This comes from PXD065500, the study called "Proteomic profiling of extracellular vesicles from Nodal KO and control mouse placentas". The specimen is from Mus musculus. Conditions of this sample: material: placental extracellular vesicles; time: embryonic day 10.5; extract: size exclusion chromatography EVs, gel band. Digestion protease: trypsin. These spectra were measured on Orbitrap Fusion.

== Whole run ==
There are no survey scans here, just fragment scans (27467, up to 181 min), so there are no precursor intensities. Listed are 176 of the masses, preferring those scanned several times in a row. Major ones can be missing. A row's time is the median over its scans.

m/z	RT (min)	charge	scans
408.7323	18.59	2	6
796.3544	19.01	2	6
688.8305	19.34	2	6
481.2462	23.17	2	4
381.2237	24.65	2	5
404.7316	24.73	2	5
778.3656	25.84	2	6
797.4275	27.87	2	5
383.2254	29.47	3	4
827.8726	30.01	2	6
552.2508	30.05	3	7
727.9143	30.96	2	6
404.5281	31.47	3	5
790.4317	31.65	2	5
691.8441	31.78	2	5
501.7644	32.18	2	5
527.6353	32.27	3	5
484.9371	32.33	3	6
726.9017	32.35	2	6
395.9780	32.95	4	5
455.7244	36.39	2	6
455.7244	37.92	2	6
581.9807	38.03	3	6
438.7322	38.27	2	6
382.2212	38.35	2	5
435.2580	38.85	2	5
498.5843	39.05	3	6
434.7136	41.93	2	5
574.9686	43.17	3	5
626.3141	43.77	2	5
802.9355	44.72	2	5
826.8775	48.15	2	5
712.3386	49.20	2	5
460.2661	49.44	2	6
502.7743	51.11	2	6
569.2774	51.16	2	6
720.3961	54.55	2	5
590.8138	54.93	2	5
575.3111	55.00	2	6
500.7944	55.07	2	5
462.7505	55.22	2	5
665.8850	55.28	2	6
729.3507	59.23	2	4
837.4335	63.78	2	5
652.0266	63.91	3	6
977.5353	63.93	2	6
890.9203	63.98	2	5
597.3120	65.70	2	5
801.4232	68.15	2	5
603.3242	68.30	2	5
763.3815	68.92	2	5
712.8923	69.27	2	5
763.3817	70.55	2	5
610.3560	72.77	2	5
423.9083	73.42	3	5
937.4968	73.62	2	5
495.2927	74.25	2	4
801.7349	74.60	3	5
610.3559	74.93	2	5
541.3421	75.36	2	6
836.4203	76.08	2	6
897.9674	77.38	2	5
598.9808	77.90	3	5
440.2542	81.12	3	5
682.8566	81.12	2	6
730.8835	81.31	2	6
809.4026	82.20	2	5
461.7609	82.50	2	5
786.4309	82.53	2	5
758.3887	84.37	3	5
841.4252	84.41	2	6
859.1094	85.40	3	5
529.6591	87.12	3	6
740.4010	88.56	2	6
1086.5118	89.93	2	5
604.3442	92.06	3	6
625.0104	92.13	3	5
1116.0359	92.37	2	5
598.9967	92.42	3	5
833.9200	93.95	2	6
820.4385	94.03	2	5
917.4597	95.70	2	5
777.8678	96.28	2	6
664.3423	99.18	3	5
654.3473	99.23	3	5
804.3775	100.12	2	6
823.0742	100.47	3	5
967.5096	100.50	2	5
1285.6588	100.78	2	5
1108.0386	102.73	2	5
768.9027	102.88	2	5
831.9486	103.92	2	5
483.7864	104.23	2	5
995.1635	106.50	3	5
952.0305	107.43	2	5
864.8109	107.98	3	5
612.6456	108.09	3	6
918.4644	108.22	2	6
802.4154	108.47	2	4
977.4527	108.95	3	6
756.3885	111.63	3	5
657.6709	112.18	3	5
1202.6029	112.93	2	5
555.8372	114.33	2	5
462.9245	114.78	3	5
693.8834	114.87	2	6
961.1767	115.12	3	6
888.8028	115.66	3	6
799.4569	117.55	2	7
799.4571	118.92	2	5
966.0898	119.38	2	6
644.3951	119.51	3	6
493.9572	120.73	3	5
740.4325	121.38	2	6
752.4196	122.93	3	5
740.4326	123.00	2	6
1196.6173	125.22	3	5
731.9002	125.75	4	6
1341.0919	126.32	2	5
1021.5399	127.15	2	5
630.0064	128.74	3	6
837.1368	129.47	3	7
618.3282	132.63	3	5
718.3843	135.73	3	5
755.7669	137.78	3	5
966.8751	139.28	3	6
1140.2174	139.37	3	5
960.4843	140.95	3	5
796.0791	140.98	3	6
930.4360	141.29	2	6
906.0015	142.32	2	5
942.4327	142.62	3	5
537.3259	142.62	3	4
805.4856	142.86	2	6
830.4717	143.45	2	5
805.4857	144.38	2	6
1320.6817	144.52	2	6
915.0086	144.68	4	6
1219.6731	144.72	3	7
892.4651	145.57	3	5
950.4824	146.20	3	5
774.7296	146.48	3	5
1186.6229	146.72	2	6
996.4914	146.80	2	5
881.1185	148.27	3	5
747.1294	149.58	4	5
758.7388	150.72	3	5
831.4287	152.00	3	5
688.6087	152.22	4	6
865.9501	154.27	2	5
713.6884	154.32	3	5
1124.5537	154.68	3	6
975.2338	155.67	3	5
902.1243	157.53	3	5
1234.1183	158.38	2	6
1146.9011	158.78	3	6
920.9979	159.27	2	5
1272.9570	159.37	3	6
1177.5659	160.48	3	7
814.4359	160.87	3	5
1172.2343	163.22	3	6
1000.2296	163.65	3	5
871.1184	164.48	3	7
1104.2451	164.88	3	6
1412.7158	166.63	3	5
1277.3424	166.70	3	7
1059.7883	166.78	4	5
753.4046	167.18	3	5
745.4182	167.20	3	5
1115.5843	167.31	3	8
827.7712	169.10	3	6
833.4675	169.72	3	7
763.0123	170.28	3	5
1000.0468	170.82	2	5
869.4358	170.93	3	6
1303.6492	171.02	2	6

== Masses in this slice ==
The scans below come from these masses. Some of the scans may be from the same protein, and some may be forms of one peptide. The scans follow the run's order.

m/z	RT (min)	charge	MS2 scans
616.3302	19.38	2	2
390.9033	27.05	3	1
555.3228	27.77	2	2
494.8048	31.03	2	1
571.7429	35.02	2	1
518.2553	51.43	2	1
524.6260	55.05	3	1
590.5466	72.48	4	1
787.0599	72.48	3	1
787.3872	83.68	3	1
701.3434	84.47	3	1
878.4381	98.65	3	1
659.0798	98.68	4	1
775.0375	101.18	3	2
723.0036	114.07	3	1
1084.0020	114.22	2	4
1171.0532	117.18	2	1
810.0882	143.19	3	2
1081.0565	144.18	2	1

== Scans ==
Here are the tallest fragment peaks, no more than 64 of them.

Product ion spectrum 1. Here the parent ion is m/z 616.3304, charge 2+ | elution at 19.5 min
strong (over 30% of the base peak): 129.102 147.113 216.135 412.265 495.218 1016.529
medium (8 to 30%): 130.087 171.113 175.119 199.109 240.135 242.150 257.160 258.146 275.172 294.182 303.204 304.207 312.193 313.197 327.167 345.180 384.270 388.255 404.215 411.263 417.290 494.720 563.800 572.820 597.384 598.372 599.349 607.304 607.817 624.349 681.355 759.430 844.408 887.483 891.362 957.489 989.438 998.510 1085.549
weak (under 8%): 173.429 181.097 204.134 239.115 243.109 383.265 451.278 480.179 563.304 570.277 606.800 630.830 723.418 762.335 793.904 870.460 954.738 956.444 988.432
Fragment assignments: 129.102: y1-H2O, 1016.529: y8, 216.135: b2, 147.113: y1, 275.172: y2, 607.817: prec-NH3^2, 957.489: b8, 844.408: b7, 258.146: y2-NH3, 759.430: y6, 130.087: y1-NH3, 887.483: y7, 388.255: y3, 257.160: y2-H2O, 998.510: y8-H2O, 199.109: b2-NH3, 1085.549: b9, 345.180: b3, 327.167: b3-H2O, 572.820: y9^2, 870.460: y7-NH3
Matches:
* SKEQEELLQK, 99%
Protein: Oxidized low-density lipoprotein receptor 1 (Olr1, Q9EQ09)

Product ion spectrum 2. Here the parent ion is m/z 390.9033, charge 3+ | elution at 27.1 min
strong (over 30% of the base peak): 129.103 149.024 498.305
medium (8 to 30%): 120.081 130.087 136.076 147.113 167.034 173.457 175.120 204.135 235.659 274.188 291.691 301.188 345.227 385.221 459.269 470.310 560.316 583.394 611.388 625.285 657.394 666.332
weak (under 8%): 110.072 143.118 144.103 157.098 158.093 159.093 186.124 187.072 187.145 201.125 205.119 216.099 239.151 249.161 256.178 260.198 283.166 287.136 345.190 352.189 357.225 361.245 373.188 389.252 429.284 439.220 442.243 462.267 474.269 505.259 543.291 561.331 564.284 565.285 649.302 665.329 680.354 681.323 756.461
Fragment assignments: 498.305: b4, 175.120: y1, 560.316: y5, 385.221: b3, 459.269: y4, 470.310: a4, 274.188: y2, 611.388: b5, 345.227: y3, 120.081: b2-NH3^2, 583.394: a5, 442.243: y4-NH3, 543.291: y5-NH3, 357.225: a3, 158.093: y1-NH3, 239.151: b2-NH3, 256.178: b2, 287.136: internal TNA
Matches:
* VREIITNAVR, 99%
Protein: Ribonucleoside-diphosphate reductase subunit M2 (Rrm2, P11157)

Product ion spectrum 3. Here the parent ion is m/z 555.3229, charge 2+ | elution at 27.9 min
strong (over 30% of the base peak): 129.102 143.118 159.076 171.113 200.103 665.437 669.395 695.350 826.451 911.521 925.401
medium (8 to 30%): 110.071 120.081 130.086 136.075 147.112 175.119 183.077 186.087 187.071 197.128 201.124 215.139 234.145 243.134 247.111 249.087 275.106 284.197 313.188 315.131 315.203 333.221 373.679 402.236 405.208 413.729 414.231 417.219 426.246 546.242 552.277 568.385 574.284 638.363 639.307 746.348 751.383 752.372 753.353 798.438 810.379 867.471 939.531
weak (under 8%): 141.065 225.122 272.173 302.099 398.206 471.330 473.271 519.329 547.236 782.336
Fragment assignments: 665.437: y6, 171.113: b2, 826.451: y7, 129.102: y1-H2O, 143.118: a2, 333.221: y6^2, 284.197: b3, 939.531: y8, 639.307: b6, 147.112: y1, 568.385: y5, 405.208: y7-NH3^2, 130.086: y1-NH3, 414.231: y7^2 iso1, 413.729: y7^2, 471.330: y4, 473.271: b9-H2O^2, 519.329: internal PPPVK
Matches:
* AVLC[+58.0055]PPPVKK, 90%
Protein: Ras-related C3 botulinum toxin substrate 1 (Rac1, P63001) (or a close relative)
Likely co-fragmented peptide: AQLEPVASPAK (2+), giving 200.103: b2, 313.188: b3, 315.203: y3, 402.236: y4, 669.395: y7, 798.438: y8, 911.521: y9

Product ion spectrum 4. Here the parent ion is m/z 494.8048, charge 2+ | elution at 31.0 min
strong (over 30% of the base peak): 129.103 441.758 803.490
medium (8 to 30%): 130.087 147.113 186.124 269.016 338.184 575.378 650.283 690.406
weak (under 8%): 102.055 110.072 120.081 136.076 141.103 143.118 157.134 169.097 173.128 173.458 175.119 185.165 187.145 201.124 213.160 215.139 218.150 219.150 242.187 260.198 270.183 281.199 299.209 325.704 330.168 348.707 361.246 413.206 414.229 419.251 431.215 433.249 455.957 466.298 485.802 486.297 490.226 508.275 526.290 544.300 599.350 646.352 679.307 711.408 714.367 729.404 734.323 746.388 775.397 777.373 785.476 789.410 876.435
Fragment assignments: 129.103: y1-H2O, 803.490: y7, 186.124: b2, 690.406: y6, 147.113: y1, 575.378: y5, 130.087: y1-NH3, 260.198: y2, 299.209: b3, 361.246: y3, 281.199: b3-H2O, 169.097: b2-NH3, 466.298: y8^2, 330.168: internal IDT, 486.297: prec-NH3^2, 431.215: internal DTLT, 711.408: b7-H2O, 785.476: y7-H2O, 242.187: y2-H2O, 485.802: prec-H2O^2
Matches:
* GKIDTLTLK, 99%
Protein: Oxidized low-density lipoprotein receptor 1 (Olr1, Q9EQ09)

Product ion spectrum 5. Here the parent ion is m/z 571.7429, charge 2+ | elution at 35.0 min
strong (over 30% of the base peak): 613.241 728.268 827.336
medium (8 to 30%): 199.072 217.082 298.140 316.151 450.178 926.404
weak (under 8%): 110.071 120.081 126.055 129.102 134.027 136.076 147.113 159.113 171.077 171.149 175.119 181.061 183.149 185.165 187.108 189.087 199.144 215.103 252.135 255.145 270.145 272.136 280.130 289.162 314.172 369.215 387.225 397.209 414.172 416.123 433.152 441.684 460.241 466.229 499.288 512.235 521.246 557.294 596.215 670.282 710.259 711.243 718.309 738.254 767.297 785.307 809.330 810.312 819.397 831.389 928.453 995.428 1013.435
Fragment assignments: 728.268: y5, 827.336: y6, 613.241: y4, 298.140: b3-H2O, 199.072: b2-H2O, 450.178: y3, 926.404: y7, 217.082: b2, 316.151: b3, 171.149: internal VV-CO, 189.087: a2, 175.119: y1, 711.243: y5-NH3, 397.209: b4-H2O, 289.162: y2, 215.103: internal VD, 187.108: internal SV, 136.076: immonium Y, 159.113: internal SV-CO, 199.144: internal VV, 314.172: internal VVD, 1013.435: y8, 512.235: b5-H2O, 810.312: y6-NH3, 710.259: y5-H2O, 596.215: y4-NH3, 414.172: y6^2, 433.152: y3-NH3, 272.136: y2-NH3, 809.330: y6-H2O, 995.428: y8-H2O
Matches:
* ESVVDYC[+58.0055]NR, 90%
Protein: Translocation protein SEC62 (Sec62, Q8BU14)

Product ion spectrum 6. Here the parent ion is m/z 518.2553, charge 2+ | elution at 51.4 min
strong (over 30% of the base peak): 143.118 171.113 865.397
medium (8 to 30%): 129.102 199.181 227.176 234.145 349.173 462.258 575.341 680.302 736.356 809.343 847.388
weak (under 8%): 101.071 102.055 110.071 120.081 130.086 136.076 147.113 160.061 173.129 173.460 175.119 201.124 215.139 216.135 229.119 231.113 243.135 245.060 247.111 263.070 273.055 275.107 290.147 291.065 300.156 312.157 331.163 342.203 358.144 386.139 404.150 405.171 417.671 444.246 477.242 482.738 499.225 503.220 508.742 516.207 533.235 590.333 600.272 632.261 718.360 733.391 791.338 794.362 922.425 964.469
Fragment assignments: 143.118: a2, 865.397: y7, 171.113: b2, 736.356: y6, 234.145: y2, 349.173: y3, 199.181: internal LL-CO, 462.258: y4, 847.388: y7-H2O, 575.341: y5, 129.102: y1-H2O, 227.176: internal LL, 386.139: internal EC[+58.0055]L-H2O, 404.150: internal EC[+58.0055]L, 201.124: internal VE-CO, 147.113: y1, 229.119: internal VE, 291.065: internal EC[+58.0055], 102.055: immonium E, 300.156: b3, 275.107: internal C[+58.0055]L, 964.469: y8, 130.086: y1-NH3, 216.135: y2-H2O, 342.203: internal LLD, 331.163: y3-H2O, 503.220: internal VEC[+58.0055]L, 247.111: internal C[+58.0055]L-CO, 263.070: internal EC[+58.0055]-CO, 444.246: y4-H2O, 273.055: internal EC[+58.0055]-H2O, 482.738: y8^2
Matches:
* AVEC[+58.0055]LLDSK, 90%
Protein: Translocation protein SEC62 (Sec62, Q8BU14)

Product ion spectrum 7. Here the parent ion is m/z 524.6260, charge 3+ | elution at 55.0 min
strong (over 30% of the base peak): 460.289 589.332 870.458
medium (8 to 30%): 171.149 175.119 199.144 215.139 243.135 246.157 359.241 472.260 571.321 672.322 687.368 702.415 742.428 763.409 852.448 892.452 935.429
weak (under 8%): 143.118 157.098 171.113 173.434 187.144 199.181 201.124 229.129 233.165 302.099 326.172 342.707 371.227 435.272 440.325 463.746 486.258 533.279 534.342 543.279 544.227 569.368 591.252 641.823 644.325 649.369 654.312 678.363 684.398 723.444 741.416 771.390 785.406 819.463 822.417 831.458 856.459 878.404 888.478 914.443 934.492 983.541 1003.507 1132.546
Fragment assignments: 870.458: b8, 702.415: y5, 175.119: y1, 852.448: b8-H2O, 684.398: y5-H2O, 983.541: b9, 157.098: a2
Matches:
* SPRPFATLLEERR, 90%
Protein: Uncharacterized protein (2410022M11Rik, Q9CRH7)

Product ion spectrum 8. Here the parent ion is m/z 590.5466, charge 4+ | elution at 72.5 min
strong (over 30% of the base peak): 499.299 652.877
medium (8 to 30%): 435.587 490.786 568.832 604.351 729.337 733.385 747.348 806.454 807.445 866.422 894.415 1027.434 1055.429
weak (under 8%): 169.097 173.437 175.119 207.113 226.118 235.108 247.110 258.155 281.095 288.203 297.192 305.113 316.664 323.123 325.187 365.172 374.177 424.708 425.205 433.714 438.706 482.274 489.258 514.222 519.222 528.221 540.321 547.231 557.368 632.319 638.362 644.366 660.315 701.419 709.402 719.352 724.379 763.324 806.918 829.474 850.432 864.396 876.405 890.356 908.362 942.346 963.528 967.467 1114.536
Fragment assignments: 652.877: y12^2, 499.299: y4, 894.415: b7, 435.587: y12^3, 604.351: y11^2, 568.832: y10^2, 733.385: y13^2, 747.348: b6, 729.337: b6-H2O, 490.786: y8^2, 1055.429: b8, 866.422: a7, 1027.434: a8, 660.315: b5, 806.918: y14^2, 547.231: b4, 850.432: y15^2, 482.274: y4-NH3, 175.119: y1, 207.113: internal SF-CO, 325.187: internal PNI, 644.366: y12-NH3^2, 226.118: internal PAG, 169.097: internal PA, 876.405: b7-H2O, 719.352: a6, 374.177: b6^2, 235.108: internal SF, 489.258: y13^3, 540.321: y9^2, 632.319: a5, 438.706: b7-H2O^2, 365.172: b6-H2O^2, 528.221: b8^2, 724.379: y13-H2O^2, 258.155: b2, 288.203: y2
Matches:
* TRQC[+58.0055]LSFC[+58.0055]PAGVPIRDPNIR, 90%
Protein: Lymphocyte antigen 6C1 (Ly6c1, P0CW02)

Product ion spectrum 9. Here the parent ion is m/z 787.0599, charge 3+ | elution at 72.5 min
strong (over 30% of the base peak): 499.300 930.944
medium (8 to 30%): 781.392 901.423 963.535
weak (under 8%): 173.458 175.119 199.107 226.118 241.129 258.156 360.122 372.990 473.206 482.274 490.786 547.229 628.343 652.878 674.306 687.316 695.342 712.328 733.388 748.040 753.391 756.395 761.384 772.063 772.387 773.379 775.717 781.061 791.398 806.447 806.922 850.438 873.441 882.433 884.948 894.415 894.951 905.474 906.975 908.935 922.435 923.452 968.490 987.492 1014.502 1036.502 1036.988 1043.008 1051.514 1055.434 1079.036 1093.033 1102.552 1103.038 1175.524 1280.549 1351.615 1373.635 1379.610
Same neutral mass as scan 8, in a different charge state and at about the same time. Shared peaks include that scan's b8, y1, y4, y8^2, y12^2, y13^2, y14^2 and y15^2.
Fragment assignments: 930.944: b16^2, 499.300: y4, 963.535: y8-NH3, 781.392: prec-NH3^3, 175.119: y1, 482.274: y4-NH3, 1051.514: y18^2, 1055.434: b8, 1280.549: b11, 850.438: y15^2, 1379.610: b12, 1093.033: b19^2, 1036.988: b18^2 iso1, 906.975: y16^2, 987.492: y17^2, 781.061: prec-H2O^3, 922.435: b16-NH3^2, 652.878: y12^2, 1036.502: b18^2, 1043.008: y18-NH3^2, 241.129: b2-NH3, 894.415: b7, 258.156: b2, 806.922: y14^2, 873.441: b15^2, 1351.615: a12, 490.786: y8^2, 753.391: y6-NH3, 733.388: y13^2, 226.118: internal PAG, 547.229: b4
Matches:
* TRQC[+58.0055]LSFC[+58.0055]PAGVPIRDPNIR, 90%
Protein: Lymphocyte antigen 6C1 (Ly6c1, P0CW02)

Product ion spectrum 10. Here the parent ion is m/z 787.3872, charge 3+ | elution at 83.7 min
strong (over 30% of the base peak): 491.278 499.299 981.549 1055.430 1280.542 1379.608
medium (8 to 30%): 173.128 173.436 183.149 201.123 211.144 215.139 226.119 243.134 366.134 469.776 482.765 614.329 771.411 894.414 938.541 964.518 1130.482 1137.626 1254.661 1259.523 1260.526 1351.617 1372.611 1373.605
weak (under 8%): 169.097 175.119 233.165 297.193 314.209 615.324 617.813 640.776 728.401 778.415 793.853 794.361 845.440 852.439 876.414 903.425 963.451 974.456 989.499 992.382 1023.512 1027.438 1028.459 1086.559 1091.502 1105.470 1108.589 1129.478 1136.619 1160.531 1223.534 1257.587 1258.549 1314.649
Compared with scan 9, the neutral mass is about 0.98 Da heavier. The peaks in common include that scan's b7, b8, b11, b12, y1 and y4. Shifted by that mass, divided by the ion's charge: that scan's y8^2 to 491.278.
Fragment assignments: 981.549: y8, 499.299: y4, 1280.542: b11, 1379.608: b12, 491.278: y8^2, 1055.430: b8, 1351.617: a12, 173.128: internal LS-CO, 201.123: internal LS, 964.518: y8-NH3, 894.414: b7, 183.149: internal PI-CO, 614.329: y5, 771.411: y6, 482.765: y8-NH3^2, 226.119: internal PAG, 211.144: internal PI, 1027.438: a8, 169.097: internal PA, 640.776: b11^2, 175.119: y1, 1028.459: b18-NH3^2, 615.324: y5 iso1
Matches:
* TRQC[+58.0055]LSFC[+58.0055]PAGVPIR[+0.9840]DPNIR, 85%
* other, 15%
Protein: Lymphocyte antigen 6C1 (Ly6c1, P0CW02)

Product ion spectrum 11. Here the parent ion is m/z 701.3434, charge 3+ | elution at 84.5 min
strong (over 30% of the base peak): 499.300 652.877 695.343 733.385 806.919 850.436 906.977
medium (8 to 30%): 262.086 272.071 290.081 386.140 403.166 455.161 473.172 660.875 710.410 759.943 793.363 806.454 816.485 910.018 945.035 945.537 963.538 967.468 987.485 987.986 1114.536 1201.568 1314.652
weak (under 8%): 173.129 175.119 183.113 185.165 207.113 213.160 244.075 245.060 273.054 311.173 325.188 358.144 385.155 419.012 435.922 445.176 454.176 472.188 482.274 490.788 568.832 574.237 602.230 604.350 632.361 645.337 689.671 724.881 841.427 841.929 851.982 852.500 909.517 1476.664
Compared with scan 8, this peptide measures about 257.15 Da lighter. Recurring here: scan 8's y4, y8^2, y10^2, y11^2, y12^2, y13^2, y14^2 and y15^2. Moved by the same mass: scan 8's b4 to 290.081 (b2 here), b5 to 403.166 (b3 here).
Fragment assignments: 499.300: y4, 695.343: prec-H2O^3, 652.877: y12^2, 850.436: y15^2, 733.385: y13^2, 906.977: y16^2, 806.919: y14^2, 793.363: b14-H2O^2, 290.081: b2, 987.986: y17^2 iso1, 262.086: a2, 272.071: b2-H2O, 963.538: y8-NH3, 473.172: b4-NH3, 386.140: b3-NH3, 987.485: y17^2, 403.166: b3, 490.788: y8^2, 175.119: y1, 482.274: y4-NH3, 568.832: y10^2, 604.350: y11^2, 385.155: b3-H2O, 273.054: b2-NH3, 472.188: b4-H2O, 841.929: y15-NH3^2, 841.427: y15-H2O^2, 325.188: internal PNI
Matches:
* QC[+58.0055]LSFC[+58.0055]PAGVPIRDPNIR, 90%
Protein: Lymphocyte antigen 6C1 (Ly6c1, P0CW02)

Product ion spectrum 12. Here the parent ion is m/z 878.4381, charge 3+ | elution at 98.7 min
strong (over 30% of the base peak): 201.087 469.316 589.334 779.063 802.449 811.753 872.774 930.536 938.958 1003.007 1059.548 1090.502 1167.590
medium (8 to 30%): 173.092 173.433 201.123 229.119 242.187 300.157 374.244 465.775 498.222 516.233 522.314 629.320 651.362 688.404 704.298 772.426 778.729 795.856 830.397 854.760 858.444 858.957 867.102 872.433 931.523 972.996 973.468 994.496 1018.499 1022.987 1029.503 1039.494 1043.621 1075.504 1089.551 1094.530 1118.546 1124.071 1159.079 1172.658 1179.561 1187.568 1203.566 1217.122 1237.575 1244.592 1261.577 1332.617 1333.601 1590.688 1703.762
Fragment assignments: 802.449: y7, 201.087: b2, 1003.007: y17^2, 938.958: y16^2, 872.774: prec-NH3^3, 1167.590: y20^2, 1059.548: y18^2, 930.536: y8, 811.753: y21^3, 589.334: y5, 173.092: a2, 931.523: y8 iso1, 772.426: y13^2, 1124.071: y19^2, 465.775: y8^2, 300.157: b3, 498.222: b5-H2O, 1590.688: b14, 516.233: b5, 1187.568: b21^2, 858.444: y15^2, 854.760: y22^3, 688.404: y6, 629.320: b6, 858.957: y15^2 iso1, 1217.122: y21^2, 1332.617: b12, 973.468: b17^2, 1043.621: y9, 651.362: y11^2, 522.314: y9^2, 778.729: y20^3, 1703.762: b15, 1159.079: y20-NH3^2, 242.187: y2-H2O, 872.433: prec-H2O^3, 1022.987: b18^2, 201.123: internal VT, 1172.658: y10, 1333.601: b12 iso1, 1203.566: b11, 994.496: y17-NH3^2, 374.244: y3, 229.119: internal EV, 795.856: b14^2
Matches:
* AEVSELKC[+58.0055]GDLEEELKNVTNNLK, 90%
Protein: Tropomyosin alpha-4 chain (Tpm4, Q6IRU2)

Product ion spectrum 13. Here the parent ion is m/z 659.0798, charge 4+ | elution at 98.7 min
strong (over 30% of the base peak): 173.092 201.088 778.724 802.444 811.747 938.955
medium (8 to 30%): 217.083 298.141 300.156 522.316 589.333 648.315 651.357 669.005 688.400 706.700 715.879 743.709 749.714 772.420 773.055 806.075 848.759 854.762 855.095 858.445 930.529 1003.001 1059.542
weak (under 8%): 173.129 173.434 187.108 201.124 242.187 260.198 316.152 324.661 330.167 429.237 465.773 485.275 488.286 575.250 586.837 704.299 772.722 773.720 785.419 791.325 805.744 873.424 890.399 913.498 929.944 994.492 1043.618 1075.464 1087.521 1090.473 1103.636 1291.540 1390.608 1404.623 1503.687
Same neutral mass as scan 12, at another charge and at about the same time. Recurring here: scan 12's y13^2, y15^2, y16^2, y17^2, y18^2, y20^3, y21^3 and y22^3.
Fragment assignments: 811.747: y21^3, 201.088: b2, 778.724: y20^3, 173.092: a2, 938.955: y16^2, 802.444: y7, 1003.001: y17^2, 706.700: y18^3, 855.095: y22^3 iso1, 589.333: y5, 858.445: y15^2, 669.005: y17^3, 651.357: y11^2, 1059.542: y18^2, 522.316: y9^2, 749.714: y19^3, 772.420: y13^2, 854.762: y22^3, 217.083: internal SE, 688.400: y6, 298.141: internal EVS-H2O, 715.879: y12^2, 300.156: b3, 316.152: internal EVS, 242.187: y2-H2O, 465.773: y8^2, 187.108: internal VS, 1043.618: y9, 201.124: internal VT, 994.492: y17-NH3^2, 260.198: y2, 1090.473: b10, 429.237: internal VSEL, 488.286: y4, 173.129: internal VT-CO, 485.275: internal ELKN, 929.944: y16-H2O^2, 330.167: internal SEL, 586.837: y10^2, 785.419: y7-NH3
Matches:
* AEVSELKC[+58.0055]GDLEEELKNVTNNLK, 90%
Protein: Tropomyosin alpha-4 chain (Tpm4, Q6IRU2)

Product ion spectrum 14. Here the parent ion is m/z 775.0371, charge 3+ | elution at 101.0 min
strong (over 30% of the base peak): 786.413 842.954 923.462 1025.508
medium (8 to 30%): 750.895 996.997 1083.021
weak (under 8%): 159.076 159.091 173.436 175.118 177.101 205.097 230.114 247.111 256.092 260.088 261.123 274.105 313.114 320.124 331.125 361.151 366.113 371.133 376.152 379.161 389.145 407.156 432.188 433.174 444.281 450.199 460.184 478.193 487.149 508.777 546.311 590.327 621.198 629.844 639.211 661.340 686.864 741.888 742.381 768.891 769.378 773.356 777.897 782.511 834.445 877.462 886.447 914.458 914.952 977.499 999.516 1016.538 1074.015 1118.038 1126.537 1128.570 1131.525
Fragment assignments: 923.462: y15^2, 786.413: y13^2, 842.954: y14^2, 1025.508: y17^2, 1083.021: y18^2, 996.997: y16^2, 750.895: y12^2, 546.311: y4, 450.199: a5, 742.381: y12-NH3^2, 686.864: y11^2, 914.952: y15-NH3^2, 331.125: b4, 159.076: b2, 256.092: b3-H2O, 260.088: internal SDG, 320.124: internal DGF, 1126.537: y19^2, 914.458: y15-H2O^2, 175.118: y1, 460.184: b5-H2O, 478.193: b5, 1128.570: y9-NH3, 629.844: y10^2, 773.356: y6-NH3, 834.445: y14-NH3^2, 621.198: b6-H2O, 366.113: internal GFC[+58.0055], 407.156: internal SDGF, 661.340: y5, 177.101: internal GF-CO, 508.777: y8^2, 639.211: b6, 1074.015: y18-H2O^2, 886.447: y7-NH3, 741.888: y12-H2O^2, 274.105: b3, 999.516: y8-NH3, 205.097: internal GF, 777.897: y13-NH3^2, 313.114: b4-H2O
Matches:
* ASDGFC[+58.0055]IAQNIELIEDSQRR, 90%
Protein: Lymphocyte antigen 6C1 (Ly6c1, P0CW02) (or a close relative)

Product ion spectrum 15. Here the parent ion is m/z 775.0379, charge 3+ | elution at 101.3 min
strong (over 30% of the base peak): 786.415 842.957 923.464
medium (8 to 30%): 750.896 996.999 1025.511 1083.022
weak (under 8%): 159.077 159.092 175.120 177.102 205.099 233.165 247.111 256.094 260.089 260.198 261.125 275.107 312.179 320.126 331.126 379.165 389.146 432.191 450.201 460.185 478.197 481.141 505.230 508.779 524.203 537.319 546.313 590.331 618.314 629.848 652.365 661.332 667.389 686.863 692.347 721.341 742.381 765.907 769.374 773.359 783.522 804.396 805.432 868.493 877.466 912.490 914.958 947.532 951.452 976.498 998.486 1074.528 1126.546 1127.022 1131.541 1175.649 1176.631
Same precursor as scan 14 and at about the same time. Shared peaks include that scan's y12^2, y13^2, y14^2, y15^2, y16^2, y17^2, y18^2 and y19^2.
Fragment assignments: 923.464: y15^2, 786.415: y13^2, 842.957: y14^2, 1025.511: y17^2, 996.999: y16^2, 1083.022: y18^2, 750.896: y12^2, 450.201: a5, 546.313: y4, 686.863: y11^2, 914.958: y15-NH3^2, 260.089: internal SDG, 742.381: y12-NH3^2, 331.126: b4, 256.094: b3-H2O, 175.120: y1, 1126.546: y19^2, 159.077: b2, 247.111: internal C[+58.0055]I-CO, 478.197: b5, 320.126: internal DGF, 629.848: y10^2, 275.107: internal C[+58.0055]I, 460.185: b5-H2O, 508.779: y8^2, 205.099: internal GF, 177.102: internal GF-CO, 773.359: y6-NH3, 481.141: internal DGFC[+58.0055]
Matches:
* ASDGFC[+58.0055]IAQNIELIEDSQRR, 90%
Protein: Lymphocyte antigen 6C1 (Ly6c1, P0CW02) (or a close relative)

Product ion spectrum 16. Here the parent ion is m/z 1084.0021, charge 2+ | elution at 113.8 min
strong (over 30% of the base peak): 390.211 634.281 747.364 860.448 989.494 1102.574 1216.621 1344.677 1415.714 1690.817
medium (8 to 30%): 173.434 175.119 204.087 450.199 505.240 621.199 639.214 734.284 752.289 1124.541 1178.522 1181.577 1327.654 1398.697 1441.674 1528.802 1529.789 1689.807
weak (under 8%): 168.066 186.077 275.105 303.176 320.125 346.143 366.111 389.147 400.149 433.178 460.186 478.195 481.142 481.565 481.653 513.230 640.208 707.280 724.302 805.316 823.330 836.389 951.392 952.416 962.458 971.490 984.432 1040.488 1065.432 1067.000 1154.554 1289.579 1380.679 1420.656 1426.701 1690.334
Compared with scan 14, this peptide measures about 156.10 Da lighter. Recurring here: that scan's b5, b6 and y1. Moved by the same mass: that scan's y4 to 390.211 (y3 here), y5 to 505.240 (y4 here).
Fragment assignments: 1415.714: y12, 989.494: y8, 634.281: y5, 1216.621: y10, 1344.677: y11, 747.364: y6, 860.448: y7, 1102.574: y9, 1690.817: y14 iso1, 390.211: y3, 1529.789: y13 iso1, 1689.807: y14, 1528.802: y13, 1327.654: y11-NH3, 505.240: y4, 639.214: b6, 450.199: a5, 1398.697: y12-NH3, 752.289: b7, 175.119: y1, 621.199: b6-H2O, 734.284: b7-H2O, 1178.522: b11, 724.302: a7, 478.195: b5, 823.330: b8, 971.490: y8-H2O, 805.316: b8-H2O, 275.105: internal C[+58.0055]I, 320.125: internal DGF, 366.111: internal GFC[+58.0055], 481.142: internal DGFC[+58.0055], 1065.432: b10, 640.208: b6 iso1, 460.186: b5-H2O, 1420.656: b13, 303.176: y2, 951.392: b9, 346.143: internal C[+58.0055]IA
Matches:
* ASDGFC[+58.0055]IAQNIELIEDSQR, 90%
Protein: Lymphocyte antigen 6C1 (Ly6c1, P0CW02) (or a close relative)

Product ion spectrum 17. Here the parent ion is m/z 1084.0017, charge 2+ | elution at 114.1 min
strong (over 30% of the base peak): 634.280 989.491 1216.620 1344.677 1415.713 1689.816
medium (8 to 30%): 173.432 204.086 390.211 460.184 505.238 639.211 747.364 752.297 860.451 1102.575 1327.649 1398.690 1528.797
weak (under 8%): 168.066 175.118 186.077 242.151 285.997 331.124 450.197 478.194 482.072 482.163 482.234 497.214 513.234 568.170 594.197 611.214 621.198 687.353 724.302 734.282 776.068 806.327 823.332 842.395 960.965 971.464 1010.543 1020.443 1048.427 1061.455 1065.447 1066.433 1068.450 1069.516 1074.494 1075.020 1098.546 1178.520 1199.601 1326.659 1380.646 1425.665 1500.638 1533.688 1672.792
The same precursor as scan 16 and at about the same time. Recurring here: that scan's y7, y8, y9, y10, y11, y12, y13 and y14.
Fragment assignments: 1415.713: y12, 1216.620: y10, 989.491: y8, 1344.677: y11, 634.280: y5, 1689.816: y14, 860.451: y7, 747.364: y6, 1528.797: y13, 1102.575: y9, 390.211: y3, 505.238: y4, 1327.649: y11-NH3, 752.297: b7, 639.211: b6, 1398.690: y12-NH3, 460.184: b5-H2O, 734.282: b7-H2O, 724.302: a7, 1178.520: b11, 450.197: a5, 621.198: b6-H2O, 175.118: y1, 331.124: b4, 1199.601: y10-NH3, 478.194: b5, 611.214: a6, 823.332: b8, 1672.792: y14-NH3, 1326.659: y11-H2O
Matches:
* ASDGFC[+58.0055]IAQNIELIEDSQR, 90%
Protein: Lymphocyte antigen 6C1 (Ly6c1, P0CW02) (or a close relative)

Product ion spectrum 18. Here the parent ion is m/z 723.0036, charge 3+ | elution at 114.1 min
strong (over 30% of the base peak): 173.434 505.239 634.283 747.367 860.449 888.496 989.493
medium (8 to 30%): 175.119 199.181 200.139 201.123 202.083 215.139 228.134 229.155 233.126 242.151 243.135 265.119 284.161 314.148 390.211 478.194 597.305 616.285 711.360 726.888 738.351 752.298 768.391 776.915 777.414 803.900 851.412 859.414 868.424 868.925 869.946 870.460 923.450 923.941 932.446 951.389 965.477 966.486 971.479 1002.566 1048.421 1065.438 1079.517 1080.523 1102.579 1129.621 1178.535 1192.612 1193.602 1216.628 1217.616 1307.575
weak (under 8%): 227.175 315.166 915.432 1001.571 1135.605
The same neutral mass as scan 17, at another charge and at about the same time. The peaks in common include that scan's y3, y4, y5, y6, y7, y8, y9 and y10.
Fragment assignments: 989.493: y8, 634.283: y5, 747.367: y6, 860.449: y7, 505.239: y4, 390.211: y3, 1065.438: b10, 971.479: y8-H2O, 752.298: b7, 1102.579: y9, 199.181: internal LI-CO, 175.119: y1, 228.134: internal NI, 478.194: b5, 1216.628: y10, 215.139: internal IE-CO, 1048.421: b10-NH3, 243.135: internal IE, 951.389: b9, 1307.575: b12, 1178.535: b11, 200.139: internal NI-CO, 314.148: internal AQN, 1217.616: y10 iso1, 227.175: internal LI
Matches:
* ASDGFC[+58.0055]IAQNIELIEDSQR, 90%
Protein: Lymphocyte antigen 6C1 (Ly6c1, P0CW02) (or a close relative)

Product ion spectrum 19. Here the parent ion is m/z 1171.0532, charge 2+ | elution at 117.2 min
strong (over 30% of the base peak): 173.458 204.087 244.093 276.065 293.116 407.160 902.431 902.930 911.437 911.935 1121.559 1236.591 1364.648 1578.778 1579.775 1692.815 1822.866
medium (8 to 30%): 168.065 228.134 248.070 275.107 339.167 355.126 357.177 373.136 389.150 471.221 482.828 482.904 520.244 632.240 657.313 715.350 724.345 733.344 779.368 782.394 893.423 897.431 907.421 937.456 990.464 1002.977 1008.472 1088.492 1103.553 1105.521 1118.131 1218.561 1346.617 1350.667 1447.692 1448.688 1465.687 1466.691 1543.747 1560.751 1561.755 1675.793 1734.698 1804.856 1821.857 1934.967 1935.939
Fragment assignments: 911.935: b16^2 iso1, 911.437: b16^2, 276.065: internal NC[+58.0055], 1579.775: b14 iso1, 1578.778: b14, 407.160: y3, 293.116: y2, 902.930: b16-NH3^2, 1364.648: b12, 1822.866: b16 iso1, 244.093: internal EN, 1236.591: b11, 902.431: b16-H2O^2, 1121.559: b10, 1692.815: b15, 724.345: b13-H2O^2, 1935.939: b17 iso1, 1448.688: b13-NH3, 1466.691: b13 iso1, 357.177: internal LDQ, 1447.692: b13-H2O, 779.368: b7, 1561.755: b14-NH3, 1465.687: b13, 1821.857: b16, 1560.751: b14-H2O, 907.421: b8, 1105.521: y9, 1008.472: b9, 275.107: y2-H2O, 389.150: y3-H2O, 1088.492: y9-NH3, 248.070: internal NC[+58.0055]-CO, 373.136: b3, 1103.553: b10-H2O, 471.221: internal NELN, 355.126: b3-H2O, 1934.967: b17, 733.344: b13^2, 1218.561: b11-H2O, 1675.793: b15-NH3, 228.134: internal LN, 520.244: y4, 1346.617: b12-H2O, 1804.856: b16-NH3, 990.464: b9-H2O
Matches:
* EENVGLHQTLDQTLNELNC[+58.0055]I, 90%
Protein: Tropomyosin alpha-4 chain (Tpm4, Q6IRU2)

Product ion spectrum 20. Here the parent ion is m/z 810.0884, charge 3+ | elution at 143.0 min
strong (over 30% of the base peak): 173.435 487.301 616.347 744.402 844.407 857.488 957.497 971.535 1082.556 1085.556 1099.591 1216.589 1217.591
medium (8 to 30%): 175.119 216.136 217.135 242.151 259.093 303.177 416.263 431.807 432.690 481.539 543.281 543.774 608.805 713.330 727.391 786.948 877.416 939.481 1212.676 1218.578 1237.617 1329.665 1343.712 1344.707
Fragment assignments: 1099.591: y9, 744.402: y6, 971.535: y8, 1085.556: b9, 616.347: y5, 1217.591: b10 iso1, 1082.556: y9-NH3, 857.488: y7, 844.407: b7, 487.301: y4, 957.497: b8, 1216.589: b10, 1212.676: y10, 242.151: internal LQ, 303.177: y2, 608.805: b10^2, 416.263: y3, 175.119: y1, 939.481: b8-H2O, 1344.707: y11 iso1, 216.136: b2, 1329.665: b11, 1218.578: b10 iso2, 1343.712: y11, 543.774: b9^2 iso1, 543.281: b9^2, 259.093: internal EE
Matches:
* SKEQEELLQMIQNLQEALQR, 99%
Protein: Oxidized low-density lipoprotein receptor 1 (Olr1, Q9EQ09)

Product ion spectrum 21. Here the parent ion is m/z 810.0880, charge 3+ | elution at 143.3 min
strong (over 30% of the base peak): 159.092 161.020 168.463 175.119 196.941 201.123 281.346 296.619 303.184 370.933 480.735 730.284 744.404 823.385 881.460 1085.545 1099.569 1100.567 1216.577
Same precursor as scan 20 and at about the same time. The peaks in common include scan 20's b9, b10, y1, y2, y6 and y9.
Fragment assignments: 744.404: y6, 1216.577: b10, 1099.569: y9, 175.119: y1, 1085.545: b9, 303.184: y2
Matches:
* SKEQEELLQMIQNLQEALQR, 90%
Protein: Oxidized low-density lipoprotein receptor 1 (Olr1, Q9EQ09)

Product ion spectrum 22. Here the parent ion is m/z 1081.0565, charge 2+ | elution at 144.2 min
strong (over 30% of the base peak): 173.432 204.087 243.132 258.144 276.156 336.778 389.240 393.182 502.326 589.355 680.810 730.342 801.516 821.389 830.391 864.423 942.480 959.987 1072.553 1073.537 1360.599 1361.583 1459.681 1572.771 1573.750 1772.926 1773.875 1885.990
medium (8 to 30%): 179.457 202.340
Fragment assignments: 1072.553: prec-NH3^2, 680.810: b11^2, 276.156: y2, 389.240: y3, 1459.681: b12, 821.389: b14-H2O^2, 1360.599: b11, 1573.750: b13 iso1, 801.516: y7, 730.342: b12^2, 1885.990: b16, 1572.771: b13, 589.355: y5, 1361.583: b11 iso1, 959.987: y16^2, 1772.926: b15, 258.144: y2-H2O, 502.326: y4, 830.391: b14^2, 243.132: b2
Matches:
* IETELRDIC[+58.0055]NDVLSLLEK, 90%
Protein: 14-3-3 protein zeta/delta (Ywhaz, P63101)

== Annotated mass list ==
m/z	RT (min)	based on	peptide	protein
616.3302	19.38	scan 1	SKEQEELLQK	Olr1
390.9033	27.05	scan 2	VREIITNAVR	Rrm2
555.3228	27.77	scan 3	AVLC[+58.0055]PPPVKK	Rac1 (or a close relative)
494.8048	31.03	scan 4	GKIDTLTLK	Olr1
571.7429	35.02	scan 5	ESVVDYC[+58.0055]NR	Sec62
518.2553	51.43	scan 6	AVEC[+58.0055]LLDSK	Sec62
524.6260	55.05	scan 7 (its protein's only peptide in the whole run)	SPRPFATLLEERR	Uncharacterized protein (Q9CRH7) (rests on one peptide)
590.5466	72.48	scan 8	TRQC[+58.0055]LSFC[+58.0055]PAGVPIRDPNIR	Ly6c1
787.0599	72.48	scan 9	TRQC[+58.0055]LSFC[+58.0055]PAGVPIRDPNIR	Ly6c1
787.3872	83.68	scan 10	TRQC[+58.0055]LSFC[+58.0055]PAGVPIR[+0.9840]DPNIR	Ly6c1
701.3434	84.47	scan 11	QC[+58.0055]LSFC[+58.0055]PAGVPIRDPNIR	Ly6c1
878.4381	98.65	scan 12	AEVSELKC[+58.0055]GDLEEELKNVTNNLK	Tpm4
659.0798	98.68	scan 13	AEVSELKC[+58.0055]GDLEEELKNVTNNLK	Tpm4
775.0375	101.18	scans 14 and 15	ASDGFC[+58.0055]IAQNIELIEDSQRR	Ly6c1 (or a close relative)
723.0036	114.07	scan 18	ASDGFC[+58.0055]IAQNIELIEDSQR	Ly6c1 (or a close relative)
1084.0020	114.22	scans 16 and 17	ASDGFC[+58.0055]IAQNIELIEDSQR	Ly6c1 (or a close relative)
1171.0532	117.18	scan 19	EENVGLHQTLDQTLNELNC[+58.0055]I	Tpm4
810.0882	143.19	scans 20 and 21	SKEQEELLQMIQNLQEALQR	Olr1
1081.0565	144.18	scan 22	IETELRDIC[+58.0055]NDVLSLLEK	Ywhaz

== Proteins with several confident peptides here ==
- Scans 1, 4, 20 and 21: 3 peptides of Oxidized low-density lipoprotein receptor 1 (Olr1, Q9EQ09). These scans cover residues 116-125, 162-181 and 195-203 of its 363 residues.
- Scans 5 and 6: 2 peptides of Translocation protein SEC62 (Sec62, Q8BU14). These scans cover residues 52-60 and 76-84 of its 398 residues.
- Scans 8, 9, 10, 11, 14, 15, 16, 17 and 18: 4 peptides of Lymphocyte antigen 6C1 (Ly6c1, P0CW02). These scans cover residues 48-67 and 71-90 of its 131 residues. 2 of the peptides could also come from a close relative.
- Scans 12, 13 and 19: 2 peptides of Tropomyosin alpha-4 chain (Tpm4, Q6IRU2). These scans cover residues 147-169 and 229-248 of its 248 residues.